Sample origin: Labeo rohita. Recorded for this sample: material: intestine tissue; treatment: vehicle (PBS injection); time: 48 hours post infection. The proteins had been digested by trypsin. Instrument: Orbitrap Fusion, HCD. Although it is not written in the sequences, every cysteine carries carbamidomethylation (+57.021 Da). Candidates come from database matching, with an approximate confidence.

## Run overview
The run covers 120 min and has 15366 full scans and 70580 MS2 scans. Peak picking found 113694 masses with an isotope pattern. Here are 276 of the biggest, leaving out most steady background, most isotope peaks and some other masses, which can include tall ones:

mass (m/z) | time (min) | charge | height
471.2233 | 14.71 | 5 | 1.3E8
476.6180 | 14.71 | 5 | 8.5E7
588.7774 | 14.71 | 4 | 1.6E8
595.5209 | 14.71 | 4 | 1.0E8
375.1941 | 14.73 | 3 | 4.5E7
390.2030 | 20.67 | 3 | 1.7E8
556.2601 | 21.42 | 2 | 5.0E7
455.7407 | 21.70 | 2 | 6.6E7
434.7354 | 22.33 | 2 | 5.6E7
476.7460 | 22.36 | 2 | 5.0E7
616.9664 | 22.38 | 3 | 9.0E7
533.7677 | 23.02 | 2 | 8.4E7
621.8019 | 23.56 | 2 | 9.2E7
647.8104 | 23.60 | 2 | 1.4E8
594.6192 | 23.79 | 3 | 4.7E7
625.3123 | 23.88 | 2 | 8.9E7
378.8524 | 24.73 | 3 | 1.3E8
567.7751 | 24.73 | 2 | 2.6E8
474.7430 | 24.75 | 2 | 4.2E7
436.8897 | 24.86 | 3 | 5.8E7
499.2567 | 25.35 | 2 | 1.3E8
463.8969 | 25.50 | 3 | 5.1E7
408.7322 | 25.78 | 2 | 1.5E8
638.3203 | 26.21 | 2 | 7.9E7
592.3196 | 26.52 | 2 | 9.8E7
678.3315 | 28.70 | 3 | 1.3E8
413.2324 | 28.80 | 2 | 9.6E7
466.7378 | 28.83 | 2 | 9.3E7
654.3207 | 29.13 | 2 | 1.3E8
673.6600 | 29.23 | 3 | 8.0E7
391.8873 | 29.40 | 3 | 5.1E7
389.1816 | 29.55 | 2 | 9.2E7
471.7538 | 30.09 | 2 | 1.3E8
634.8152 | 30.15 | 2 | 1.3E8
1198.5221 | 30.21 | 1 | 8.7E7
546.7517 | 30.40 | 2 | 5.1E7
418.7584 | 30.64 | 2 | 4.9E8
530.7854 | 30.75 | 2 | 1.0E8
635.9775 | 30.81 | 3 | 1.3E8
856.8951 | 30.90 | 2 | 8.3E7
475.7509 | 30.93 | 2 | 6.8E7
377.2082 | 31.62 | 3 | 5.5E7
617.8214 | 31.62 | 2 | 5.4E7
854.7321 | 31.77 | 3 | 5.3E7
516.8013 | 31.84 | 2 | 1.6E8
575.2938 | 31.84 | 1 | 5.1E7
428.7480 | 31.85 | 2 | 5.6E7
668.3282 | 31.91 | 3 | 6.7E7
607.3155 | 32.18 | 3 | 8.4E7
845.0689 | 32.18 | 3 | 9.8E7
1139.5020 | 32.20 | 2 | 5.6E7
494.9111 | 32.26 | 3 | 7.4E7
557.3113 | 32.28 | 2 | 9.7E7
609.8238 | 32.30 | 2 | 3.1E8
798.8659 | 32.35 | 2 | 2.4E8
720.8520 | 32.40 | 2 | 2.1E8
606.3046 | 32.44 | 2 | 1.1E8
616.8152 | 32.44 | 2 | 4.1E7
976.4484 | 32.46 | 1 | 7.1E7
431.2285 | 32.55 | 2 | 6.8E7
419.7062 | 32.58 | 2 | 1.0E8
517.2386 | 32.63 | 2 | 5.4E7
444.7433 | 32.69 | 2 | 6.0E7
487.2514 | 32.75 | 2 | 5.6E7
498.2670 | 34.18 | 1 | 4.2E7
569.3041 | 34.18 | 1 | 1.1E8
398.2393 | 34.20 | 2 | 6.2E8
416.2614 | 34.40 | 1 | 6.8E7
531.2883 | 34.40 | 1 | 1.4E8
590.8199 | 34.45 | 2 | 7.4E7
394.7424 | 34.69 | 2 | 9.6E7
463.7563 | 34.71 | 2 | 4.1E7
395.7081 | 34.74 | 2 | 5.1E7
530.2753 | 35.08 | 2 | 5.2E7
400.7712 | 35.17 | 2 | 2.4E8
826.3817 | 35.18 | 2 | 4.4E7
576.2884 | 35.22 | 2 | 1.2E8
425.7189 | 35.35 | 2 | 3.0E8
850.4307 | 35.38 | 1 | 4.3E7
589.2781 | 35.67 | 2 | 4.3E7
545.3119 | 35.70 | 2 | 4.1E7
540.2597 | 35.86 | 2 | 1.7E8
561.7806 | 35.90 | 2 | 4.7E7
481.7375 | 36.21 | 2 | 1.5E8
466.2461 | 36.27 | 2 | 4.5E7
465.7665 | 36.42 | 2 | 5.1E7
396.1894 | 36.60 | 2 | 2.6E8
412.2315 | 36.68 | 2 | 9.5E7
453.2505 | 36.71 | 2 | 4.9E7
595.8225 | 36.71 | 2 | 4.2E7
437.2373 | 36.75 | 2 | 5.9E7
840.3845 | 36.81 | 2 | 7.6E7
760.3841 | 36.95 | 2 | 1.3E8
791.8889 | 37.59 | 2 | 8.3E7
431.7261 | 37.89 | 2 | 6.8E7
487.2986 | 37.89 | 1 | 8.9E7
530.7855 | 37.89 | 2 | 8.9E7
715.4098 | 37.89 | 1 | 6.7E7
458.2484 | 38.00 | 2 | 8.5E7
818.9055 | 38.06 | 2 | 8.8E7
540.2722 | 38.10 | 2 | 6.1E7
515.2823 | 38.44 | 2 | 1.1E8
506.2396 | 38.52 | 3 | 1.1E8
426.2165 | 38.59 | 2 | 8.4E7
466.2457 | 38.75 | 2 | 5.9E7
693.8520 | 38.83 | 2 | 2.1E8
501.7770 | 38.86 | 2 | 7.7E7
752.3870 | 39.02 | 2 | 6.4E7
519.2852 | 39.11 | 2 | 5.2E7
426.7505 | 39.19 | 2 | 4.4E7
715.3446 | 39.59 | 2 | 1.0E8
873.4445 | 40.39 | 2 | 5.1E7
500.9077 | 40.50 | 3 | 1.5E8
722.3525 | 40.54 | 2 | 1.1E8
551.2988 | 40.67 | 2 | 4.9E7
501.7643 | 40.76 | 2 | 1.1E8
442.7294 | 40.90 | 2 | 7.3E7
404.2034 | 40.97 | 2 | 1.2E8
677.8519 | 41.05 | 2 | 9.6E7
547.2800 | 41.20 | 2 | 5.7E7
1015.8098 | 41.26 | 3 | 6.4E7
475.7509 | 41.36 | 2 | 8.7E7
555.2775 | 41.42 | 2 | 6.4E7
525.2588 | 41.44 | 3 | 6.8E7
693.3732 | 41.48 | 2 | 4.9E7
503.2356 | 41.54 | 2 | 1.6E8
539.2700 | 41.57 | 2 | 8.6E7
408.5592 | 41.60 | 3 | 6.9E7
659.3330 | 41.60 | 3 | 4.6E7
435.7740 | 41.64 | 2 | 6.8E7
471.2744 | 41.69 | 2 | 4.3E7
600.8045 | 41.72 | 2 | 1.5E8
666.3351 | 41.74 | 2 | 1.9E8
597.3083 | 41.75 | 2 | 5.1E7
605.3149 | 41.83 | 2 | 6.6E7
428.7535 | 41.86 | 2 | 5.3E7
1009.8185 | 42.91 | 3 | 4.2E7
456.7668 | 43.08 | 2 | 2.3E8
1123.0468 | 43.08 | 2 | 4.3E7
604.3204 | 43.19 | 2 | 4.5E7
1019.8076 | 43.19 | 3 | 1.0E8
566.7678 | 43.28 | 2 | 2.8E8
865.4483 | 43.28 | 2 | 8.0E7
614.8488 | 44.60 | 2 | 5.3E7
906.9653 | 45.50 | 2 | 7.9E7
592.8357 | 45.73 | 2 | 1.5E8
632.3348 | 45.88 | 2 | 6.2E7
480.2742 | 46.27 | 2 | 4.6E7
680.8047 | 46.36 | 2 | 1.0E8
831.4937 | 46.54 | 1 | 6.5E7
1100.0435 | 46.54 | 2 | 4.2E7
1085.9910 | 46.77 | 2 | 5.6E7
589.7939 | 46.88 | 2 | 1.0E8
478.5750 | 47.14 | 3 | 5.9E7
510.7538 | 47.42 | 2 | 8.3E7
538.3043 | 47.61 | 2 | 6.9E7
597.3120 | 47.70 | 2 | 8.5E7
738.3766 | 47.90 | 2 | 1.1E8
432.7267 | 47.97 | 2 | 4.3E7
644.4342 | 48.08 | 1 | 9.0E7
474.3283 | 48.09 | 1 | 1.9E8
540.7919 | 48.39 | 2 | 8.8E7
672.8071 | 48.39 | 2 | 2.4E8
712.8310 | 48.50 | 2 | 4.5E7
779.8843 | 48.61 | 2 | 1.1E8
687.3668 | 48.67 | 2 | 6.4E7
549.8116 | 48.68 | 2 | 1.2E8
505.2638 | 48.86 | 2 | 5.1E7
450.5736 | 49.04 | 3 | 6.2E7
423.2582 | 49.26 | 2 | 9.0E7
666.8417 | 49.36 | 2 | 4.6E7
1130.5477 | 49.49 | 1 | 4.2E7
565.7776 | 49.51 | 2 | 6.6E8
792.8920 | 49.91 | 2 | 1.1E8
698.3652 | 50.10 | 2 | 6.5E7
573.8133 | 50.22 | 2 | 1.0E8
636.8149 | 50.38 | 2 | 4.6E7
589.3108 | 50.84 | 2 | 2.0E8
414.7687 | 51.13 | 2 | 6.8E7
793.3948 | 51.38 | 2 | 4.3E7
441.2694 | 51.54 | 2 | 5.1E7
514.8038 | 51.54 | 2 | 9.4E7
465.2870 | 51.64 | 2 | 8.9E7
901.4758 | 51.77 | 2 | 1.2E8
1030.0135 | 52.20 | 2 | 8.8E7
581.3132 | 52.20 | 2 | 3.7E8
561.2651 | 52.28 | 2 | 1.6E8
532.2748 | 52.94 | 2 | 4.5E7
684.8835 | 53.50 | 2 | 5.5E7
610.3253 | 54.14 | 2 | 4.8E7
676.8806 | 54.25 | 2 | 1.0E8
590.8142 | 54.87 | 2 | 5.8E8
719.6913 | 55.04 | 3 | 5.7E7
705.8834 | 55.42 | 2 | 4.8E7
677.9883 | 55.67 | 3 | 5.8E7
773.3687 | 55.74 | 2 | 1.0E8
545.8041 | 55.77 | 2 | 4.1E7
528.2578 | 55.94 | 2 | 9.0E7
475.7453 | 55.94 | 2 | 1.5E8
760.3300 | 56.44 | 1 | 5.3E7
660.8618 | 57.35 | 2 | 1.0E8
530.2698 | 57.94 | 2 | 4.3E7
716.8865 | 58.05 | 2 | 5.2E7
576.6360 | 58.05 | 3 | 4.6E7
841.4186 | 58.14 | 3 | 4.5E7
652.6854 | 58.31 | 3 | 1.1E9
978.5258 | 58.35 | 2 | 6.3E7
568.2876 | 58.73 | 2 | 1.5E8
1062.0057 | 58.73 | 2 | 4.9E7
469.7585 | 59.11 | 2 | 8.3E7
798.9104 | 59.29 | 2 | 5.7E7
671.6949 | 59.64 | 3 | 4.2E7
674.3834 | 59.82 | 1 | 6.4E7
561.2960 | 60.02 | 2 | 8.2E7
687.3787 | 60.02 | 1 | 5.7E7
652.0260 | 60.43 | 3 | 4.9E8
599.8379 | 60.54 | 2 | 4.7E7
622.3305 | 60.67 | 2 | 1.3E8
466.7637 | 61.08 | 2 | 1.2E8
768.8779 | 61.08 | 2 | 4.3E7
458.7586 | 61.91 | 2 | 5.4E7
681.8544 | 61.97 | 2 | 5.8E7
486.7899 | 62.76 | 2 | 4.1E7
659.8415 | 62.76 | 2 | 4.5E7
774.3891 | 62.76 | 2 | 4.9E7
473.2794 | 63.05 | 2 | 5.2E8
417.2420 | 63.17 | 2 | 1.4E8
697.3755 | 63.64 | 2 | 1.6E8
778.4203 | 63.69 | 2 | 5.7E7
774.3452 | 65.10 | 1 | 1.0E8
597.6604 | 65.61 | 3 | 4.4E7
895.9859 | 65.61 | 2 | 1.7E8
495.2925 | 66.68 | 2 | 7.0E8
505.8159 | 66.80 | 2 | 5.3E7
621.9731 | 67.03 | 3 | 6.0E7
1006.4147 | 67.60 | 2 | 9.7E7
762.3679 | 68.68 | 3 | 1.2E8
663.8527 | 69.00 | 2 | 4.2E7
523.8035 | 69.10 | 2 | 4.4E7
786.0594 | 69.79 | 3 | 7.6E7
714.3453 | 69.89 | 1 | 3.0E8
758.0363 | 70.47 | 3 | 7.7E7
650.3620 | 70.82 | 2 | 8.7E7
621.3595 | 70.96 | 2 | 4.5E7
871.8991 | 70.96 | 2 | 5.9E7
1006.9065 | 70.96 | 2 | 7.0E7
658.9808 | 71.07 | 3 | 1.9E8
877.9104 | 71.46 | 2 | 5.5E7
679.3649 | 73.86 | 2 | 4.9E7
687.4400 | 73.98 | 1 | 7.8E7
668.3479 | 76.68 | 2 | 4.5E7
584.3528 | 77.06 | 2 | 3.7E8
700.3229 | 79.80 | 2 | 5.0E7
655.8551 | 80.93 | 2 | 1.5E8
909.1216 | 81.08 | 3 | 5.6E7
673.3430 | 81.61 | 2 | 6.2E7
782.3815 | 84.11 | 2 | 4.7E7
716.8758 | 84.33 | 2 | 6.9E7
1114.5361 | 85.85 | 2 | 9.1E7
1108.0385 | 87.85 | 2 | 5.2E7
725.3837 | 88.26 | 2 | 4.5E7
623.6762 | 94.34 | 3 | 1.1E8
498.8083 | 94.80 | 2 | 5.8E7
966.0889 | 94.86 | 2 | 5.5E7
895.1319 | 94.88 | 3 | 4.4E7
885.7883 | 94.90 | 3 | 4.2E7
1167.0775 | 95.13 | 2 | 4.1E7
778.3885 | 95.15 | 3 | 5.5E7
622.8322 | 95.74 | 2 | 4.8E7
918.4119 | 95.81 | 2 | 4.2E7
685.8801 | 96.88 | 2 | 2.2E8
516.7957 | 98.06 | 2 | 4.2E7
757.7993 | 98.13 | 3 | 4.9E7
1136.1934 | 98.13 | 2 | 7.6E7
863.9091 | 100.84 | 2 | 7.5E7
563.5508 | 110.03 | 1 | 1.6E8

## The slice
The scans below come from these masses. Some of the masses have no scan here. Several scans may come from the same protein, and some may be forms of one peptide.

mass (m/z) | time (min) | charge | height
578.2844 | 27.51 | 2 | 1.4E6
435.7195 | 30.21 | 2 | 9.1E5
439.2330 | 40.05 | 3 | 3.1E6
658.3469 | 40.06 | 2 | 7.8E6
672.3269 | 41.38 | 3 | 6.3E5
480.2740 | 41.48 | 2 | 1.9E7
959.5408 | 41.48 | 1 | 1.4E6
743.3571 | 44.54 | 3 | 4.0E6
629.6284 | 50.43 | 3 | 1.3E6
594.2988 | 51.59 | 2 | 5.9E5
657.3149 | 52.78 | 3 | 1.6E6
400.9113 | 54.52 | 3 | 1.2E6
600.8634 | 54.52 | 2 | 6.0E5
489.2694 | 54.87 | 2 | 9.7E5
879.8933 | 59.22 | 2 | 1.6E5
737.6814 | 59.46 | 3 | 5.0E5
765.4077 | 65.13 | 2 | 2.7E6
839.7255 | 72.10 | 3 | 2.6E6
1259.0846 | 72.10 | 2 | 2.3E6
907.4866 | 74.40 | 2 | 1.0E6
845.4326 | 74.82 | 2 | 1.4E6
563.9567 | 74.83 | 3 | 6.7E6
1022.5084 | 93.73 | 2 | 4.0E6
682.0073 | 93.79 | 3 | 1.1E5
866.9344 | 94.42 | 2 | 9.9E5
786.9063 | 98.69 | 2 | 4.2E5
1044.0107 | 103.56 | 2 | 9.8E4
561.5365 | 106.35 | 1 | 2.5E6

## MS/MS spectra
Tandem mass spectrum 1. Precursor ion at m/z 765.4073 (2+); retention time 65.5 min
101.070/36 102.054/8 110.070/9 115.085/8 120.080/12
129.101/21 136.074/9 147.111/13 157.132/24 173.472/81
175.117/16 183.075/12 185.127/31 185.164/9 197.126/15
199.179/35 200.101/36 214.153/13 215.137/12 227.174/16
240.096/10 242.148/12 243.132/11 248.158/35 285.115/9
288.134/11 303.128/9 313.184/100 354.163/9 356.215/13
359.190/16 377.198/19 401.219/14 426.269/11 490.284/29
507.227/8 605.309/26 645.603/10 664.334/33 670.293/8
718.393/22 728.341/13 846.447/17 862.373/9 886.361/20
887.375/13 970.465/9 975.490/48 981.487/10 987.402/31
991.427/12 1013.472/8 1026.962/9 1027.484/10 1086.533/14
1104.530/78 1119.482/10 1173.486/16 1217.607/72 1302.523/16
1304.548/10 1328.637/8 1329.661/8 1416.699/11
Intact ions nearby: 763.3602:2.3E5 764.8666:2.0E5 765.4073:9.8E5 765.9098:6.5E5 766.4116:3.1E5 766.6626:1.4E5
Candidate peptides:
- IAQLEEQLDIETK (very high, 99%)
Protein: Myosin-9 (H4Q32_027725, A0ABQ8MVL2)
Identified fragments: 147.11 = y1, 248.16 = y2, 377.20 = y3, 490.28 = y4, 605.31 = y5, 718.39 = y6, 846.45 = y7, 975.49 = y8, 1104.53 = y9, 1217.61 = y10, 1416.70 = y12, 185.13 = b2, 313.18 = b3, 426.27 = b4, 129.10 = y1-H2O, 359.19 = y3-H2O, 1086.53 = y9-H2O, 1328.64 = y11-NH3, 664.33 = y11-H2O^2, 157.13 = a2, 200.10 = internal AQ, 214.15 = internal QL-CO, 215.14 = internal LE-CO, 242.15 = internal QL, 243.13 = internal LE, 101.07 = imm(Q), 102.05 = imm(E)

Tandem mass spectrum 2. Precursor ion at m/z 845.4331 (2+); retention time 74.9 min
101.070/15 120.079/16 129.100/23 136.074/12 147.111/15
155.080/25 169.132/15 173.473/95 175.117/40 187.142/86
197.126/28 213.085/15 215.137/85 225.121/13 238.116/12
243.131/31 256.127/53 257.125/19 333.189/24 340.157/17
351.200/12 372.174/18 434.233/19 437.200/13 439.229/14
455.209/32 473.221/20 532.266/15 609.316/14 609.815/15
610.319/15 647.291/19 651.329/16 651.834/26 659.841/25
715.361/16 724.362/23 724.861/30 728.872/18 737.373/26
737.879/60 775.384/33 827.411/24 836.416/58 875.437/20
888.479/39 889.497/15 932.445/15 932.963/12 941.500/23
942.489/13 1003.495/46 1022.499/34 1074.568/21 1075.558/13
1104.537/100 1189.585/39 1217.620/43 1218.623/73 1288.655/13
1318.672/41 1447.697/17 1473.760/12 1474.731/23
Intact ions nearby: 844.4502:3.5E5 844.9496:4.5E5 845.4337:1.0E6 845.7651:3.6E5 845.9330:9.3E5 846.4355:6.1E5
Candidate peptides:
- ELETLTDLKDELDR (very high, 99%)
Protein: Myosin-9 (H4Q32_027725, A0ABQ8MVL2)
Identified fragments: 175.12 = y1, 532.27 = y4, 647.29 = y5, 775.38 = y6, 888.48 = y7, 1003.50 = y8, 1104.54 = y9, 1217.62 = y10, 609.32 = y10^2, 1318.67 = y11, 659.84 = y11^2, 1447.70 = y12, 724.36 = y12^2, 243.13 = b2, 372.17 = b3, 473.22 = b4, 651.33 = y11-NH3^2, 715.36 = y12-H2O^2, 225.12 = b2-H2O, 455.21 = b4-H2O, 215.14 = a2, 836.42 = prec-H2O^2, 609.82 = y10^2 13C, 610.32 = y10^2 13C2, 651.83 = y11-NH3^2 13C, 724.86 = y12^2 13C

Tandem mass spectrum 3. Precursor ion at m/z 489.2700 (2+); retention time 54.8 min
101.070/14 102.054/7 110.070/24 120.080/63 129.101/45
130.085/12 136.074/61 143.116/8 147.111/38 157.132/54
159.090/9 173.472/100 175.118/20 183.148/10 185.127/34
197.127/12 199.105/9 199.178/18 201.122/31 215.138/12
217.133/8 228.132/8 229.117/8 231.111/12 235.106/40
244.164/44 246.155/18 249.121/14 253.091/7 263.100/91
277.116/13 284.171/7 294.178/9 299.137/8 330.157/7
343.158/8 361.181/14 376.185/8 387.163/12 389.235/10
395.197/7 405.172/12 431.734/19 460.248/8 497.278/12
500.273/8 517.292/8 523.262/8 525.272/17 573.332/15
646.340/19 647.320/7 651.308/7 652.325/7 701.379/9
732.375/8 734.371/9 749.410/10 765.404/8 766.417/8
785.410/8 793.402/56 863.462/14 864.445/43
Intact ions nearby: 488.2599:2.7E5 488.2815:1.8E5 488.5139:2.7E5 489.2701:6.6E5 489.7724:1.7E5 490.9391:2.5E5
Candidate peptides:
- LAFEQLEK (very high, 99%)
Protein: NLR family CARD domain-containing protein 3 (H4Q32_000034, A0ABQ8LHF8)
Identified fragments: 147.11 = y1, 389.24 = y3, 517.29 = y4, 646.34 = y5, 793.40 = y6, 864.45 = y7, 185.13 = b2, 129.10 = y1-H2O, 130.09 = y1-NH3, 500.27 = y4-NH3, 157.13 = a2, 387.16 = internal FEQ-H2O, 405.17 = internal FEQ, 101.07 = imm(Q), 102.05 = imm(E), 120.08 = imm(F)

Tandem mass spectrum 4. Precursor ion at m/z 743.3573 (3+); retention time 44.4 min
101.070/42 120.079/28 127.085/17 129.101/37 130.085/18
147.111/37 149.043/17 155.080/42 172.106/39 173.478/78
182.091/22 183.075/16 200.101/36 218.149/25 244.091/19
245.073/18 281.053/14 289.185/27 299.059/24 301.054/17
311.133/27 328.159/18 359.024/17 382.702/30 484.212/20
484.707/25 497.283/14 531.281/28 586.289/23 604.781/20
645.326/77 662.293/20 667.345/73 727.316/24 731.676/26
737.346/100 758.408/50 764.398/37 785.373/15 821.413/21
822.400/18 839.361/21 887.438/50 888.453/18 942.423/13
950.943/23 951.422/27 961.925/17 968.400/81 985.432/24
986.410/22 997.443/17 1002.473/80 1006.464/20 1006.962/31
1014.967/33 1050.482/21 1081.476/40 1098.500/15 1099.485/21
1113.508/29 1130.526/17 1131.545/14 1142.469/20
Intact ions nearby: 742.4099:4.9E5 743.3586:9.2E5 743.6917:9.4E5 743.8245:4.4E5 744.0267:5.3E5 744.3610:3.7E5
Candidate peptides:
- QAQQERDELQDEINNQAAK (very high, 99%)
Protein: Myosin-9 (H4Q32_027725, A0ABQ8MVL2)
Identified fragments: 147.11 = y1, 218.15 = y2, 289.19 = y3, 531.28 = y5, 645.33 = y6, 758.41 = y7, 887.44 = y8, 1002.47 = y9, 1130.53 = y10, 822.40 = y14^2, 950.94 = y16^2, 1014.97 = y17^2, 1050.48 = y18^2, 200.10 = b2, 328.16 = b3, 985.43 = b8, 1098.50 = b9, 129.10 = y1-H2O, 130.09 = y1-NH3, 1113.51 = y10-NH3, 942.42 = y16-NH3^2, 1006.46 = y17-NH3^2, 182.09 = b2-H2O, 183.08 = b2-NH3, 311.13 = b3-NH3, 839.36 = b7-NH3, 968.40 = b8-NH3, 484.21 = b8-H2O^2, 484.71 = b8-NH3^2, 1081.48 = b9-NH3, 604.78 = b10-H2O^2, 662.29 = b11-H2O^2, 727.32 = b12-NH3^2, 961.93 = b16-NH3^2, 997.44 = b17-NH3^2, 101.07 = a1, 172.11 = a2, 737.35 = prec-H2O^3, 244.09 = internal QD, 245.07 = internal DE, 1006.96 = y17-NH3^2 13C

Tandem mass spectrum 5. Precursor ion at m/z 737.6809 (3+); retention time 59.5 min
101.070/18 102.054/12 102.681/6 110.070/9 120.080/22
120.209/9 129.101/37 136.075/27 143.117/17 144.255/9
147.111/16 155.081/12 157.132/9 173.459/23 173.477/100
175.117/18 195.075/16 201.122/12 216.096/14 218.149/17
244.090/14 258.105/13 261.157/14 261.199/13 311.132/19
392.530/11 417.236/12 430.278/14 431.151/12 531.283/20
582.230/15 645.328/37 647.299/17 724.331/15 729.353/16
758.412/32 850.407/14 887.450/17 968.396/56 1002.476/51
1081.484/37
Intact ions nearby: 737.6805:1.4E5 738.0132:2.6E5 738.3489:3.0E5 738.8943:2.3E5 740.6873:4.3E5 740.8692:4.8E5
Against scan 4, this peptide measures about 17.03 Da lighter. Recurring here: that scan's y1, y2, y5, y6, y7, y8 and y9. Shifted by that mass: scan 4's b3 to 311.13, b8 to 968.40, b9 to 1081.48.
Candidate peptides:
- [-17.0265]-QAQQERDELQDEINNQAAK (very high, 99%)
Protein: Myosin-9 (H4Q32_027725, A0ABQ8MVL2)
Identified fragments: 147.11 = y1, 218.15 = y2, 417.24 = y4, 531.28 = y5, 645.33 = y6, 758.41 = y7, 887.45 = y8, 1002.48 = y9, 311.13 = b3, 724.33 = b6, 968.40 = b8, 1081.48 = b9, 129.10 = y1-H2O, 201.12 = y2-NH3, 155.08 = a2, 101.07 = imm(Q), 102.05 = imm(E)

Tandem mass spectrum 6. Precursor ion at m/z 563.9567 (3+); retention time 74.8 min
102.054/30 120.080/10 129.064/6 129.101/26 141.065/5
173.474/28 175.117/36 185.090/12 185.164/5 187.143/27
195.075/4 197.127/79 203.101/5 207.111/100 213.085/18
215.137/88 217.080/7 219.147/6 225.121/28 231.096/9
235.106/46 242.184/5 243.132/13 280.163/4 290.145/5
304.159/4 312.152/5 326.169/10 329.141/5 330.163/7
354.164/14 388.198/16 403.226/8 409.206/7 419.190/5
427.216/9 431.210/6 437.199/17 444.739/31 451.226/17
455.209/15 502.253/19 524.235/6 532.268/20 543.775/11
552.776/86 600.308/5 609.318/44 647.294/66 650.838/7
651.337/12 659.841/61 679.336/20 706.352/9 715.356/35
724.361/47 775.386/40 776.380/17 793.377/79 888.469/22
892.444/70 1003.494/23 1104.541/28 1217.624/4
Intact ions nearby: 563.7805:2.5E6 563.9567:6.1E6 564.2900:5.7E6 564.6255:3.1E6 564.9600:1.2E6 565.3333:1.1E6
The same neutral mass as scan 2, at another charge and at about the same time. The peaks in common include that scan's y6, y7, y8, y9, y10, y10^2, y11^2 and y12^2.
Candidate peptides:
- ELETLTDLKDELDR (very high, 99%)
Protein: Myosin-9 (H4Q32_027725, A0ABQ8MVL2)
Identified fragments: 175.12 = y1, 290.15 = y2, 403.23 = y3, 532.27 = y4, 647.29 = y5, 775.39 = y6, 388.20 = y6^2, 888.47 = y7, 444.74 = y7^2, 1003.49 = y8, 502.25 = y8^2, 1104.54 = y9, 552.78 = y9^2, 1217.62 = y10, 609.32 = y10^2, 659.84 = y11^2, 724.36 = y12^2, 243.13 = b2, 543.78 = y9-H2O^2, 600.31 = y10-H2O^2, 650.84 = y11-H2O^2, 715.36 = y12-H2O^2, 225.12 = b2-H2O, 354.16 = b3-H2O, 455.21 = b4-H2O, 102.05 = a1, 215.14 = a2, 203.10 = internal ET-CO, 213.09 = internal ET-H2O, 217.08 = internal TD, 231.10 = internal ET, 242.18 = internal LK, 312.15 = internal LTD-H2O, 330.16 = internal LTD, 431.21 = internal TLTD

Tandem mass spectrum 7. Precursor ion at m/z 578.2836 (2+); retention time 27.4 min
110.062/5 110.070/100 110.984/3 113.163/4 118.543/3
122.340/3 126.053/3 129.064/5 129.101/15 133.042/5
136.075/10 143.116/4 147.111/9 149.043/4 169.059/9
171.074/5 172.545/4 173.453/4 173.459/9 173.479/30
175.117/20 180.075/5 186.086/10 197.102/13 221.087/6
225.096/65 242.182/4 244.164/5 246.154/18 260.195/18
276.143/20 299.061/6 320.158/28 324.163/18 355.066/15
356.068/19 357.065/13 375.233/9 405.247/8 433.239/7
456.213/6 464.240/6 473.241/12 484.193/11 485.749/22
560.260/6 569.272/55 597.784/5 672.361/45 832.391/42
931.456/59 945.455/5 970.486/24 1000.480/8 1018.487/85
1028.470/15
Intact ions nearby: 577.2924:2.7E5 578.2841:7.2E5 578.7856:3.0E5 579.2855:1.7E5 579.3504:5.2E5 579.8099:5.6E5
Candidate peptides: unidentified

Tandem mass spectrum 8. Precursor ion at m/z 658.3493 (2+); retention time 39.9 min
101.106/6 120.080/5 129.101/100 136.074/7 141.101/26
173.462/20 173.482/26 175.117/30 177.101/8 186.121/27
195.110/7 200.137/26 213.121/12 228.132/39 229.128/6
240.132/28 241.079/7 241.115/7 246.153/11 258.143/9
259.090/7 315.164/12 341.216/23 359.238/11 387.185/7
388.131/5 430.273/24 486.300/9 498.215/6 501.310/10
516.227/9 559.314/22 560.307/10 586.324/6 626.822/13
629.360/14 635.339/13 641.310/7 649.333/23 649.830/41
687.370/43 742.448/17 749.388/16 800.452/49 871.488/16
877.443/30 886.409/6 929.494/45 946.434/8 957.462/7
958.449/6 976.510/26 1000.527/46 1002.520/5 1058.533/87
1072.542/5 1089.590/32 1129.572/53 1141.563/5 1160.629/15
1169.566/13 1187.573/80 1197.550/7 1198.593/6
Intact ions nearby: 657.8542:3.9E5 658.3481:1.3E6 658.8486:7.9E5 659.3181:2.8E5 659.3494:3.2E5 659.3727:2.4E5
Candidate peptides:
- KEEELQEALAR (very high, 99%)
Protein: Myosin-9 (H4Q32_027725, A0ABQ8MVL2)
Identified fragments: 175.12 = y1, 246.15 = y2, 359.24 = y3, 430.27 = y4, 559.31 = y5, 687.37 = y6, 800.45 = y7, 929.49 = y8, 1058.53 = y9, 1187.57 = y10, 258.14 = b2, 387.19 = b3, 516.23 = b4, 315.16 = b5^2, 886.41 = b7, 1141.56 = b10, 229.13 = y2-NH3, 1169.57 = y10-H2O, 240.13 = b2-H2O, 241.12 = b2-NH3, 498.22 = b4-H2O, 101.11 = a1, 649.33 = prec-H2O^2, 649.83 = prec-NH3^2, 241.08 = internal EE-H2O, 259.09 = internal EE, 388.13 = internal EEE

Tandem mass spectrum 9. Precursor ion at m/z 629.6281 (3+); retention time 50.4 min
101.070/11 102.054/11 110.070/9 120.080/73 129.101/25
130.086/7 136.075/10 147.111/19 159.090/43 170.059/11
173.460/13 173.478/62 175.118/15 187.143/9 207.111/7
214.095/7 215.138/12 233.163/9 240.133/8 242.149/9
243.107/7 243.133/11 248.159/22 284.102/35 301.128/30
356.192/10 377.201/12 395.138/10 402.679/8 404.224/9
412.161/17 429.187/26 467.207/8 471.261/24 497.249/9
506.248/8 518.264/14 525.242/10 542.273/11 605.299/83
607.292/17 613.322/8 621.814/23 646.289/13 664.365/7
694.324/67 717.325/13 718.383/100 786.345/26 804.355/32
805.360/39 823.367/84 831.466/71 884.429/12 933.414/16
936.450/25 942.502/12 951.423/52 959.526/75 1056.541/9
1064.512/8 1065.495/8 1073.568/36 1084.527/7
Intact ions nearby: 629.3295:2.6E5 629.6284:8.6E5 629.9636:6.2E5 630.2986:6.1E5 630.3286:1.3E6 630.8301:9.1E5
Candidate peptides:
- KMEQEASFLESTEETK (very high, 99%)
Protein: Myosin-9 (H4Q32_027725, A0ABQ8MVL2)
Identified fragments: 147.11 = y1, 248.16 = y2, 377.20 = y3, 506.25 = y4, 607.29 = y5, 694.32 = y6, 823.37 = y7, 936.45 = y8, 542.27 = y9^2, 646.29 = b5, 717.33 = b6, 804.36 = b7, 402.68 = b7^2, 951.42 = b8, 1064.51 = b9, 129.10 = y1-H2O, 130.09 = y1-NH3, 805.36 = y7-H2O, 1065.50 = y9-H2O, 786.35 = b7-H2O, 933.41 = b8-H2O, 467.21 = b8-H2O^2, 101.07 = imm(Q), 102.05 = imm(E), 120.08 = imm(F)
Probable co-eluting peptide: WNQLLSNSAAR/2 at m/z 630.33, with 175.12 = y1, 301.13 = b2, 404.22 = y4, 429.19 = b3, 518.26 = y5, 605.30 = y6, 718.38 = y7, 831.47 = y8, 959.53 = y9, 1073.57 = y10

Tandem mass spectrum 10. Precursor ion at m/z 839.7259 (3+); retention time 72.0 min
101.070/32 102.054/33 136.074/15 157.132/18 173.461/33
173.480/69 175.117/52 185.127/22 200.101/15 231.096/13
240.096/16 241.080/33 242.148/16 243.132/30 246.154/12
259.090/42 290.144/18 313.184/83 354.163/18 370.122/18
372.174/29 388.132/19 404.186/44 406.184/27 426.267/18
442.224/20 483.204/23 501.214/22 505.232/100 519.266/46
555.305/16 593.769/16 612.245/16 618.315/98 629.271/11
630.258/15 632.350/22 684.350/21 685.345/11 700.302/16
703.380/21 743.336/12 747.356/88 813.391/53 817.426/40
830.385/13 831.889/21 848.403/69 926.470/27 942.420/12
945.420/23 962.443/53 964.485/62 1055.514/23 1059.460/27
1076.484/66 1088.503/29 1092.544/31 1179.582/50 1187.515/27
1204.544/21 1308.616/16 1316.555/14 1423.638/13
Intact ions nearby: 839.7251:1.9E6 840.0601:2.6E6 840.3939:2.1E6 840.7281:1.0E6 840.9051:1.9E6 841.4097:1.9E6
Candidate peptides:
- IAQLEEELEEEQNNTELTNDR (very high, 99%)
Protein: Myosin-9 (H4Q32_027725, A0ABQ8MVL2)
Identified fragments: 175.12 = y1, 290.14 = y2, 404.19 = y3, 505.23 = y4, 618.32 = y5, 747.36 = y6, 848.40 = y7, 962.44 = y8, 1076.48 = y9, 1204.54 = y10, 185.13 = b2, 313.18 = b3, 426.27 = b4, 555.31 = b5, 684.35 = b6, 813.39 = b7, 926.47 = b8, 1055.51 = b9, 830.39 = y7-H2O, 945.42 = y8-NH3, 1059.46 = y9-NH3, 1187.52 = y10-NH3, 593.77 = y10-H2O^2, 1316.56 = y11-NH3, 1423.64 = b12-H2O, 157.13 = a2, 200.10 = internal AQ, 231.10 = internal TE, 241.08 = internal EE-H2O, 242.15 = internal QL, 243.13 = internal LE, 259.09 = internal EE, 354.16 = internal LEE-H2O, 370.12 = internal EEE-H2O, 372.17 = internal LEE, 388.13 = internal EEE, 442.22 = internal AQLE, 501.21 = internal LEEE, 101.07 = imm(Q), 102.05 = imm(E)

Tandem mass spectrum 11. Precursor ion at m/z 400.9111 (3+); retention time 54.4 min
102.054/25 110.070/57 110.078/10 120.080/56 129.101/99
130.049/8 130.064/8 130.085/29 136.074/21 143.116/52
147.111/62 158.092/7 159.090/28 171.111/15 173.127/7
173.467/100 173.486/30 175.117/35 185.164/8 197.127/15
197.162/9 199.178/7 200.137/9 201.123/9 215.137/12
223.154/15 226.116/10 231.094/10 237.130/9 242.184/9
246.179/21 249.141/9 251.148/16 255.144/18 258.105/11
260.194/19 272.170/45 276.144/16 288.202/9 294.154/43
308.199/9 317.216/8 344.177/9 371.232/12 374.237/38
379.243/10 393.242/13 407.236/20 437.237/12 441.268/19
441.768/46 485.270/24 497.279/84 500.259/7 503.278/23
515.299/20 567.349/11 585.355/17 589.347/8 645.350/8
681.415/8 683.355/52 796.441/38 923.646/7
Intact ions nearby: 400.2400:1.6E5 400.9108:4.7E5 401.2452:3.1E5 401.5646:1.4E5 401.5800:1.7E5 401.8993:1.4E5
Candidate peptides:
- LKLTELEGAVK (very high, 99%)
Protein: Myosin-9 (H4Q32_027725, A0ABQ8MVL2)
Identified fragments: 147.11 = y1, 246.18 = y2, 317.22 = y3, 374.24 = y4, 503.28 = y5, 242.18 = b2, 585.36 = b5, 129.10 = y1-H2O, 130.09 = y1-NH3, 485.27 = y5-H2O, 567.35 = b5-H2O, 681.42 = b6-NH3, 102.05 = imm(E)

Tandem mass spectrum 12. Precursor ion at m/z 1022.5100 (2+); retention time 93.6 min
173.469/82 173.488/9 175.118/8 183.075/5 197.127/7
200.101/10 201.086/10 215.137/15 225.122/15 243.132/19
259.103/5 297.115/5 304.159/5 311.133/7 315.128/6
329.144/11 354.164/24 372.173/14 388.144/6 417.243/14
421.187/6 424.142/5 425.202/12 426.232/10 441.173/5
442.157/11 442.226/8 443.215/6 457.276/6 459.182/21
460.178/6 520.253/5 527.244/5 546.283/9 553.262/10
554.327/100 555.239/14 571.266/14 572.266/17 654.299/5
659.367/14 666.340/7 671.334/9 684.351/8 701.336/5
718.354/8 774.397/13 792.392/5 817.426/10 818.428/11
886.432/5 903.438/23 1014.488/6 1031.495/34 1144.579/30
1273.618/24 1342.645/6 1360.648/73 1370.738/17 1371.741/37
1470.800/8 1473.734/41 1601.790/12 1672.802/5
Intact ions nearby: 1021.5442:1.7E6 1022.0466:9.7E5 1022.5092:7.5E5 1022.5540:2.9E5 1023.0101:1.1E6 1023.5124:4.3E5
Candidate peptides:
- ELEAQLSELQEDLELER (very high, 99%)
Protein: Myosin-9 (H4Q32_027725, A0ABQ8MVL2)
Identified fragments: 175.12 = y1, 304.16 = y2, 417.24 = y3, 546.28 = y4, 659.37 = y5, 774.40 = y6, 903.44 = y7, 1031.50 = y8, 1144.58 = y9, 1273.62 = y10, 1360.65 = y11, 1473.73 = y12, 1601.79 = y13, 243.13 = b2, 372.17 = b3, 443.22 = b4, 571.27 = b5, 684.35 = b6, 1342.65 = y11-H2O, 792.39 = y13-H2O^2, 225.12 = b2-H2O, 354.16 = b3-H2O, 425.20 = b4-H2O, 553.26 = b5-H2O, 666.34 = b6-H2O, 215.14 = a2, 183.08 = internal EA-H2O, 200.10 = internal AQ, 201.09 = internal EA, 311.13 = internal EAQ-H2O, 329.14 = internal EAQ, 442.23 = internal LEAQ

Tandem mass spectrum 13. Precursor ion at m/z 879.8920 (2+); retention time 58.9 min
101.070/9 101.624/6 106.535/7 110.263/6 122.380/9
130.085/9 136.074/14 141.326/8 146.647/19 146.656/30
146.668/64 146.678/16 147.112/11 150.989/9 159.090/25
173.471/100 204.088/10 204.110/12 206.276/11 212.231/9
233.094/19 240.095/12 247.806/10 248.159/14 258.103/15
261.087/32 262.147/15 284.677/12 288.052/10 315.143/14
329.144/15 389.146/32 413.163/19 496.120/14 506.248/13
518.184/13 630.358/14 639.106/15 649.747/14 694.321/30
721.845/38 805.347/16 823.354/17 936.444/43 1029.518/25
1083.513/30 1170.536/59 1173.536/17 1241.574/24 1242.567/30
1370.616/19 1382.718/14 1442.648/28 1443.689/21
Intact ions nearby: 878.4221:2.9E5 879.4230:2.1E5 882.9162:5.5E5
Compared with scan 9, this peptide measures about 128.09 Da lighter. Shared peaks include scan 9's y1, y2, y4, y6, y7 and y8. Shifted by that mass: that scan's b5 to 518.18 (b4 here).
Candidate peptides:
- MEQEASFLESTEETK (very high, 99%)
Protein: Myosin-9 (H4Q32_027725, A0ABQ8MVL2)
Identified fragments: 147.11 = y1, 248.16 = y2, 506.25 = y4, 694.32 = y6, 823.35 = y7, 936.44 = y8, 1083.51 = y9, 1170.54 = y10, 1241.57 = y11, 1370.62 = y12, 261.09 = b2, 389.15 = b3, 518.18 = b4, 130.09 = y1-NH3, 805.35 = y7-H2O, 233.09 = a2, 329.14 = internal QEA, 101.07 = imm(Q), 1242.57 = y11 13C

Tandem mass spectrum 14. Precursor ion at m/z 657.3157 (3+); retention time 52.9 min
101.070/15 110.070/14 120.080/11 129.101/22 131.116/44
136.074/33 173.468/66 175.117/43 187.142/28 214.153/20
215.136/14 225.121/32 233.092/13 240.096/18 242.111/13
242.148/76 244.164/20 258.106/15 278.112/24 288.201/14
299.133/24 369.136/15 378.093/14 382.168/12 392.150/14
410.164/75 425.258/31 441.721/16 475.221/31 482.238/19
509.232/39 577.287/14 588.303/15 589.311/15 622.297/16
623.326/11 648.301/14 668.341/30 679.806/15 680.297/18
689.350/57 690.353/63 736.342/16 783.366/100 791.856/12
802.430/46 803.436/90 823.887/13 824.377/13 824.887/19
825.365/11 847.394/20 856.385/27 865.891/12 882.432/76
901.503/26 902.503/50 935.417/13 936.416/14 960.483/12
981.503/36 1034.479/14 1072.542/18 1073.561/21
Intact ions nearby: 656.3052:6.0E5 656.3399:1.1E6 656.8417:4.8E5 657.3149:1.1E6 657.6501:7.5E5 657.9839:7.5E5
Candidate peptides:
- LQQELDDM[+15.9949]VVDQDHLR (very high, 99%)
Protein: Myosin-9 (H4Q32_027725, A0ABQ8MVL2)
Identified fragments: 175.12 = y1, 288.20 = y2, 425.26 = y3, 668.34 = y5, 783.37 = y6, 882.43 = y7, 441.72 = y7^2, 981.50 = y8, 736.34 = y12^2, 242.15 = b2, 791.86 = y13-H2O^2, 225.12 = b2-NH3, 824.38 = b7-H2O, 214.15 = a2, 378.09 = internal DDM[+15.9949], 101.07 = imm(Q), 110.07 = imm(H)

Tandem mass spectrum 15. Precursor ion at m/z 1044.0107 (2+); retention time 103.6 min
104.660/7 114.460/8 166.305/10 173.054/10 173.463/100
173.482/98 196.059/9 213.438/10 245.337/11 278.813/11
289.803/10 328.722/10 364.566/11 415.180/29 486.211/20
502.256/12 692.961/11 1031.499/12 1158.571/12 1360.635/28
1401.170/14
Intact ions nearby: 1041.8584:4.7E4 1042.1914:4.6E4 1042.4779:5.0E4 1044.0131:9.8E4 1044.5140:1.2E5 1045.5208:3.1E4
Candidate peptides:
- [+43.0058]-ELEAQLSELQEDLELER (low, 40%)
Protein: Myosin-9 (H4Q32_027725, A0ABQ8MVL2), if the peptide is right
Identified fragments: 1031.50 = y8, 1360.64 = y11, 173.05 = b1, 415.18 = b3, 486.21 = b4

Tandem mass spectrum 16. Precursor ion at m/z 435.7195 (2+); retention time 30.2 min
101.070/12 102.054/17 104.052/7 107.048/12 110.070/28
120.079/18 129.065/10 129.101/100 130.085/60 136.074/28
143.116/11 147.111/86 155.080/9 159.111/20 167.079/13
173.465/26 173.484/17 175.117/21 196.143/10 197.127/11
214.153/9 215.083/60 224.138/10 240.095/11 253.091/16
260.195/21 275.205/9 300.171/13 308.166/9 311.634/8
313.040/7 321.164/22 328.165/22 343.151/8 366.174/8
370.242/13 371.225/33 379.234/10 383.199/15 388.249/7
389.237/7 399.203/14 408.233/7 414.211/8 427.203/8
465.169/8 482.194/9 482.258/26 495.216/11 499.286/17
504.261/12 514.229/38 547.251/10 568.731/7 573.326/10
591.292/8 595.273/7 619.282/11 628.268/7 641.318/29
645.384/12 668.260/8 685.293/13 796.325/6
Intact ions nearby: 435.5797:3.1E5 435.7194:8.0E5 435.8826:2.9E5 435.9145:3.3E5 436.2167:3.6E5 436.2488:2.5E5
Candidate peptides:
- [+43.0058]-SVHDLEK (moderate, 80%)
Protein: Myosin-9 (H4Q32_027725, A0ABQ8MVL2), if the peptide is right
Identified fragments: 147.11 = y1, 389.24 = y3, 504.26 = y4, 641.32 = y5, 321.16 = y5^2, 482.19 = b4, 595.27 = b5, 129.10 = y1-H2O, 130.09 = y1-NH3, 371.23 = y3-H2O, 427.20 = prec-NH3^2, 366.17 = internal HDL, 495.22 = internal HDLE, 102.05 = imm(E), 110.07 = imm(H)

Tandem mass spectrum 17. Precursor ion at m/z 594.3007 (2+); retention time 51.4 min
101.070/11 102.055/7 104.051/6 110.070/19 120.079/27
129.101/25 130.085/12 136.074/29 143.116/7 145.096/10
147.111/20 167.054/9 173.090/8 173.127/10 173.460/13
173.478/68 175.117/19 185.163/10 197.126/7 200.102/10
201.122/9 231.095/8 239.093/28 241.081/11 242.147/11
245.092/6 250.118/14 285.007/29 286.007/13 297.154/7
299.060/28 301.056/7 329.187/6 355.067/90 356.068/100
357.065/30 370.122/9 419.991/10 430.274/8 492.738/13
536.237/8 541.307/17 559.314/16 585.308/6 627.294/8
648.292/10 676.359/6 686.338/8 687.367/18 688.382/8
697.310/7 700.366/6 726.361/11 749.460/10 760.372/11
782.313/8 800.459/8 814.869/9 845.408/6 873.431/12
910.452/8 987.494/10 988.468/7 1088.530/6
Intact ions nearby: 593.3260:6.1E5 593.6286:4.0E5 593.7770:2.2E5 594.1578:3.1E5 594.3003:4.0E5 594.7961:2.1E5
Compared with scan 8, this peptide measures about 128.10 Da lighter. The peaks in common include scan 8's y1, y4, y5, y6 and y7.
Candidate peptides:
- EEELQEALAR (high, 90%)
Protein: Myosin-9 (H4Q32_027725, A0ABQ8MVL2)
Identified fragments: 175.12 = y1, 430.27 = y4, 559.31 = y5, 687.37 = y6, 800.46 = y7, 541.31 = y5-H2O, 241.08 = b2-H2O, 370.12 = b3-H2O, 102.06 = a1, 231.10 = a2, 101.07 = imm(Q)

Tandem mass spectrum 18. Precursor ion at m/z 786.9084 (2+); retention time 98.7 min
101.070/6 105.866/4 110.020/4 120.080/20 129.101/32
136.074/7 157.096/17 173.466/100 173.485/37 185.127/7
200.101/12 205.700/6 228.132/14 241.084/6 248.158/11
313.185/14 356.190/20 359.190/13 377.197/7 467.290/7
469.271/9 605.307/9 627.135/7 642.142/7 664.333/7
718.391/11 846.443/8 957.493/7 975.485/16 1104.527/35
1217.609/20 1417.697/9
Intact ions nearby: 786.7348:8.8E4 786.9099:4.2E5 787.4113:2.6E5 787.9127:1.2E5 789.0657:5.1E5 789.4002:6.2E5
Relative to scan 1, the neutral mass is about 43.00 Da heavier. Shared peaks include that scan's y2, y3, y5, y6, y7, y8, y9 and y10. Shifted by that mass: scan 1's b2 to 228.13, b3 to 356.19, b4 to 469.27.
Candidate peptides:
- [+43.0058]-IAQLEEQLDIETK (high, 85%)
Protein: Myosin-9 (H4Q32_027725, A0ABQ8MVL2)
Identified fragments: 248.16 = y2, 377.20 = y3, 605.31 = y5, 718.39 = y6, 846.44 = y7, 975.49 = y8, 1104.53 = y9, 1217.61 = y10, 157.10 = b1, 228.13 = b2, 356.19 = b3, 469.27 = b4, 359.19 = y3-H2O, 957.49 = y8-H2O, 664.33 = y11-H2O^2, 129.10 = a1, 200.10 = internal AQ, 313.19 = internal AQL, 101.07 = imm(Q)

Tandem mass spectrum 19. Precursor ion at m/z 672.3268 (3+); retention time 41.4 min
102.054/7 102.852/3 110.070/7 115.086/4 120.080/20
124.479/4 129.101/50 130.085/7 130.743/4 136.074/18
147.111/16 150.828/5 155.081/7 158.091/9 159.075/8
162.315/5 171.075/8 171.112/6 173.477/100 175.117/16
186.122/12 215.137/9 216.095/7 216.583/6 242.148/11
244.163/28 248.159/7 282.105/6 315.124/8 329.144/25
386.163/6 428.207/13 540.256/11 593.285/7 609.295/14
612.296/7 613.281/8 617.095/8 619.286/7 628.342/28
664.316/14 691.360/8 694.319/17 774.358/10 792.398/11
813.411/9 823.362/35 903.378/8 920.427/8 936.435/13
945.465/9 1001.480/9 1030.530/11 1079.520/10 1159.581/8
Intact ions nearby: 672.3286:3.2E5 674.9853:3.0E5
Against scan 9, this peptide measures about 128.10 Da heavier. The peaks in common include scan 9's y1, y2, y6, y7 and y8. Shifted by that mass: that scan's b8 to 1079.52 (b9 here).
Candidate peptides:
- KKMEQEASFLESTEETK (high, 90%)
Protein: Myosin-9 (H4Q32_027725, A0ABQ8MVL2)
Identified fragments: 147.11 = y1, 248.16 = y2, 694.32 = y6, 823.36 = y7, 936.44 = y8, 129.10 = b2^2, 774.36 = b6, 1079.52 = b9, 540.26 = b9^2, 130.09 = y1-NH3, 612.30 = y11-H2O^2, 329.14 = internal QEA, 102.05 = imm(E), 120.08 = imm(F)

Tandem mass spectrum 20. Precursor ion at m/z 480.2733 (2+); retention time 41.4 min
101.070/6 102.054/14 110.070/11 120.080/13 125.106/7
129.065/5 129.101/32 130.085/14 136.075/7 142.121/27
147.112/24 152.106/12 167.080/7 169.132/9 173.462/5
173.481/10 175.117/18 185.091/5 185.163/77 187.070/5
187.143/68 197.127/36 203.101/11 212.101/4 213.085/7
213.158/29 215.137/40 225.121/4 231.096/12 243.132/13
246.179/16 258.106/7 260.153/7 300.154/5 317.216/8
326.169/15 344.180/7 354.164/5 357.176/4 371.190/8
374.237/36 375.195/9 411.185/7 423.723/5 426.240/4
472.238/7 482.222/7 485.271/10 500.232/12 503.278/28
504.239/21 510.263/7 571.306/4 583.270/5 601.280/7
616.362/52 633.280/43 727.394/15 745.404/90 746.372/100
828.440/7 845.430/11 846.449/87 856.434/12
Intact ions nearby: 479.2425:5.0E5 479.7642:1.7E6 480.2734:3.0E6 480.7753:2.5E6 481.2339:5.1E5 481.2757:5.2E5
Against scan 11, the neutral mass is about 241.18 Da lighter. Shared peaks include scan 11's y1, y2, y3, y4 and y5. Shifted by that mass: scan 11's b5 to 344.18 (b3 here).
Candidate peptides:
- LTELEGAVK (very high, 99%)
Protein: Myosin-9 (H4Q32_027725, A0ABQ8MVL2)
Identified fragments: 147.11 = y1, 246.18 = y2, 317.22 = y3, 374.24 = y4, 503.28 = y5, 616.36 = y6, 745.40 = y7, 846.45 = y8, 215.14 = b2, 344.18 = b3, 129.10 = y1-H2O, 130.09 = y1-NH3, 485.27 = y5-H2O, 727.39 = y7-H2O, 828.44 = y8-H2O, 197.13 = b2-H2O, 326.17 = b3-H2O, 187.14 = a2, 101.07 = internal GA-CO, 129.07 = internal GA, 187.07 = internal EG, 203.10 = internal TE-CO, 213.09 = internal TE-H2O, 225.12 = internal EL-H2O, 231.10 = internal TE, 243.13 = internal EL, 258.11 = internal EGA, 300.15 = internal LEG, 357.18 = internal EGAV, 371.19 = internal LEGA, 102.05 = imm(E)

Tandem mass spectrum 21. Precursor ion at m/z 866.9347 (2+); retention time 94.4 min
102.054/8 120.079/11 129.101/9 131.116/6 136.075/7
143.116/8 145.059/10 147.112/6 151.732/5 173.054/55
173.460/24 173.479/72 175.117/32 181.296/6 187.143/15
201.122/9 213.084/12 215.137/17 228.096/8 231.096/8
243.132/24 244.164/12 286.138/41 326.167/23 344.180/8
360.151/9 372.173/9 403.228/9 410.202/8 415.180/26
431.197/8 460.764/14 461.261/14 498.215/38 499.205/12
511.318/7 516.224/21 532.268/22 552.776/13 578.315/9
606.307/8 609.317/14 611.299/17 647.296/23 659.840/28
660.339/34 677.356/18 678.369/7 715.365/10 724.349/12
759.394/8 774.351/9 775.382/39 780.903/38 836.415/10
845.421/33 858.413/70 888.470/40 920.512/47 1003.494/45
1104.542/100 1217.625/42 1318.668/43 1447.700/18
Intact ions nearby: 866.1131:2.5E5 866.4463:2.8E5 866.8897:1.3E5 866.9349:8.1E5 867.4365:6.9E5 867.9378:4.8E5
Against scan 2, the neutral mass is about 43.00 Da heavier. Recurring here: that scan's y7, y8, y9, y10, y10^2, y11, y11^2 and y12. Shifted by that mass: that scan's b2 to 286.14, b3 to 415.18, b4 to 516.22.
Candidate peptides:
- [+43.0058]-ELETLTDLKDELDR (high, 90%)
Protein: Myosin-9 (H4Q32_027725, A0ABQ8MVL2)
Identified fragments: 175.12 = y1, 403.23 = y3, 532.27 = y4, 647.30 = y5, 775.38 = y6, 888.47 = y7, 1003.49 = y8, 1104.54 = y9, 552.78 = y9^2, 1217.63 = y10, 609.32 = y10^2, 1318.67 = y11, 659.84 = y11^2, 1447.70 = y12, 780.90 = y13^2, 173.05 = b1, 286.14 = b2, 415.18 = b3, 516.22 = b4, 498.22 = b4-H2O, 611.30 = b5-H2O, 145.06 = a1, 858.41 = prec-NH3^2, 187.14 = internal TL-CO, 213.08 = internal ET-H2O, 215.14 = internal TL, 231.10 = internal ET, 243.13 = internal LE, 326.17 = internal LET-H2O, 344.18 = internal LET, 102.05 = imm(E), 660.34 = y11^2 13C

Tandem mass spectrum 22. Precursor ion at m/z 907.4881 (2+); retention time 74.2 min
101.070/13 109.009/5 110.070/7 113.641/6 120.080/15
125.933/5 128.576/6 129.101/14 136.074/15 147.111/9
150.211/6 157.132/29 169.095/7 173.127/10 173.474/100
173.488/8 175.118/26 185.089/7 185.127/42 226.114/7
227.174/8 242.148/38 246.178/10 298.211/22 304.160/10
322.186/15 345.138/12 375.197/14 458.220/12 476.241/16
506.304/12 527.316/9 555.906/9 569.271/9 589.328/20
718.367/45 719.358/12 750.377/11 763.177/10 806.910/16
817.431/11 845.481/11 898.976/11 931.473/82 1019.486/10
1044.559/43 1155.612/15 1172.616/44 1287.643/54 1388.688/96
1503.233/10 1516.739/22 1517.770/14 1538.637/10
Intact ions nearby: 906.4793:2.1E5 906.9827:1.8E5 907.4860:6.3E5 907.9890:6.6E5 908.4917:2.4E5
Candidate peptides:
- ALLQTDQINVELTAER (very high, 99%)
Protein: Myosin-9 (H4Q32_027725, A0ABQ8MVL2)
Identified fragments: 175.12 = y1, 304.16 = y2, 375.20 = y3, 476.24 = y4, 589.33 = y5, 718.37 = y6, 817.43 = y7, 931.47 = y8, 1044.56 = y9, 1172.62 = y10, 1287.64 = y11, 1388.69 = y12, 1516.74 = y13, 185.13 = b2, 298.21 = b3, 527.32 = b5, 750.38 = y13-NH3^2, 806.91 = y14-NH3^2, 157.13 = a2, 898.98 = prec-NH3^2, 227.17 = internal LL, 242.15 = internal LQ, 345.14 = internal QTD, 458.22 = internal LQTD, 101.07 = imm(Q)

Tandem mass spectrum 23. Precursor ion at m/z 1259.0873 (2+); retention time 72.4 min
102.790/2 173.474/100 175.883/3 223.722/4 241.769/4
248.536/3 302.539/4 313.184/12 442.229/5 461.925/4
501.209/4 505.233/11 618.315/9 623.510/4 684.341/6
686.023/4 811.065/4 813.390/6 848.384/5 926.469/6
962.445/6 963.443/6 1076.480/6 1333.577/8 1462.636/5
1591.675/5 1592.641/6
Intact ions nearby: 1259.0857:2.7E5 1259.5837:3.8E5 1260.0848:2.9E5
Same neutral mass as scan 10, at another charge and at about the same time. Shared peaks include that scan's b3, b6, b7, b8, y4, y5, y8 and y9.
Candidate peptides:
- IAQLEEELEEEQNNTELTNDR (high, 90%)
Protein: Myosin-9 (H4Q32_027725, A0ABQ8MVL2)
Identified fragments: 505.23 = y4, 618.32 = y5, 962.45 = y8, 1076.48 = y9, 1333.58 = y11, 1462.64 = y12, 1591.68 = y13, 313.18 = b3, 684.34 = b6, 813.39 = b7, 926.47 = b8, 442.23 = internal AQLE, 963.44 = y8 13C

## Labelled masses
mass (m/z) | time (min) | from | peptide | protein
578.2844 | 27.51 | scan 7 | unknown | -
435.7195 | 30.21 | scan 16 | [+43.0058]-SVHDLEK (uncertain) | Myosin-9 (A0ABQ8MVL2), if the peptide is right
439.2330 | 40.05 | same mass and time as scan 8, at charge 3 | KEEELQEALAR | Myosin-9 (A0ABQ8MVL2)
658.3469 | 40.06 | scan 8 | KEEELQEALAR | Myosin-9 (A0ABQ8MVL2)
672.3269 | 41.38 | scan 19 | KKMEQEASFLESTEETK | Myosin-9 (A0ABQ8MVL2)
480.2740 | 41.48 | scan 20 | LTELEGAVK | Myosin-9 (A0ABQ8MVL2)
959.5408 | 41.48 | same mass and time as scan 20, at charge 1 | LTELEGAVK | Myosin-9 (A0ABQ8MVL2)
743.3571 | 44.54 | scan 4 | QAQQERDELQDEINNQAAK | Myosin-9 (A0ABQ8MVL2)
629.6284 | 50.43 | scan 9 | KMEQEASFLESTEETK | Myosin-9 (A0ABQ8MVL2)
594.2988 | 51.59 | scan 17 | EEELQEALAR | Myosin-9 (A0ABQ8MVL2)
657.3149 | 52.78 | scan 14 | LQQELDDM[+15.9949]VVDQDHLR | Myosin-9 (A0ABQ8MVL2)
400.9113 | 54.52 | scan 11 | LKLTELEGAVK | Myosin-9 (A0ABQ8MVL2)
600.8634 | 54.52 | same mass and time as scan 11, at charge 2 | LKLTELEGAVK | Myosin-9 (A0ABQ8MVL2)
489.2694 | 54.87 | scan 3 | LAFEQLEK | NLR family CARD domain-containing protein 3 (A0ABQ8LHF8)
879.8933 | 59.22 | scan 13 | MEQEASFLESTEETK | Myosin-9 (A0ABQ8MVL2)
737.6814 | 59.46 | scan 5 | [-17.0265]-QAQQERDELQDEINNQAAK | Myosin-9 (A0ABQ8MVL2)
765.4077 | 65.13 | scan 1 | IAQLEEQLDIETK | Myosin-9 (A0ABQ8MVL2)
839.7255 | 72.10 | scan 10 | IAQLEEELEEEQNNTELTNDR | Myosin-9 (A0ABQ8MVL2)
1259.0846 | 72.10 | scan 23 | IAQLEEELEEEQNNTELTNDR | Myosin-9 (A0ABQ8MVL2)
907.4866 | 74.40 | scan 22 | ALLQTDQINVELTAER | Myosin-9 (A0ABQ8MVL2)
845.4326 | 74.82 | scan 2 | ELETLTDLKDELDR | Myosin-9 (A0ABQ8MVL2)
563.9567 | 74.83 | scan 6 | ELETLTDLKDELDR | Myosin-9 (A0ABQ8MVL2)
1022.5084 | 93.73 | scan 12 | ELEAQLSELQEDLELER | Myosin-9 (A0ABQ8MVL2)
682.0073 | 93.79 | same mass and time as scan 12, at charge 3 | ELEAQLSELQEDLELER | Myosin-9 (A0ABQ8MVL2)
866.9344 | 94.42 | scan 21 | [+43.0058]-ELETLTDLKDELDR | Myosin-9 (A0ABQ8MVL2)
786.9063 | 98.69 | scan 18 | [+43.0058]-IAQLEEQLDIETK | Myosin-9 (A0ABQ8MVL2)
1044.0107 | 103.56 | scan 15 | [+43.0058]-ELEAQLSELQEDLELER (only a guess) | Myosin-9 (A0ABQ8MVL2), if the peptide is right
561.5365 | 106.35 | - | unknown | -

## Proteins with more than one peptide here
- Scans 1, 2, 4, 5, 6, 8, 9, 10, 11, 12, 13, 14, 17, 18, 19, 20, 21, 22 and 23: 14 peptides of Myosin-9 (H4Q32_027725, A0ABQ8MVL2). These scans cover residues 1026-1036, 1053-1069, 1215-1231, 1262-1277, 1328-1341, 1542-1560, 1575-1595, 1599-1614, 1636-1646 and 1660-1672 of its 1880 residues. Scans 15 and 16 may belong here too.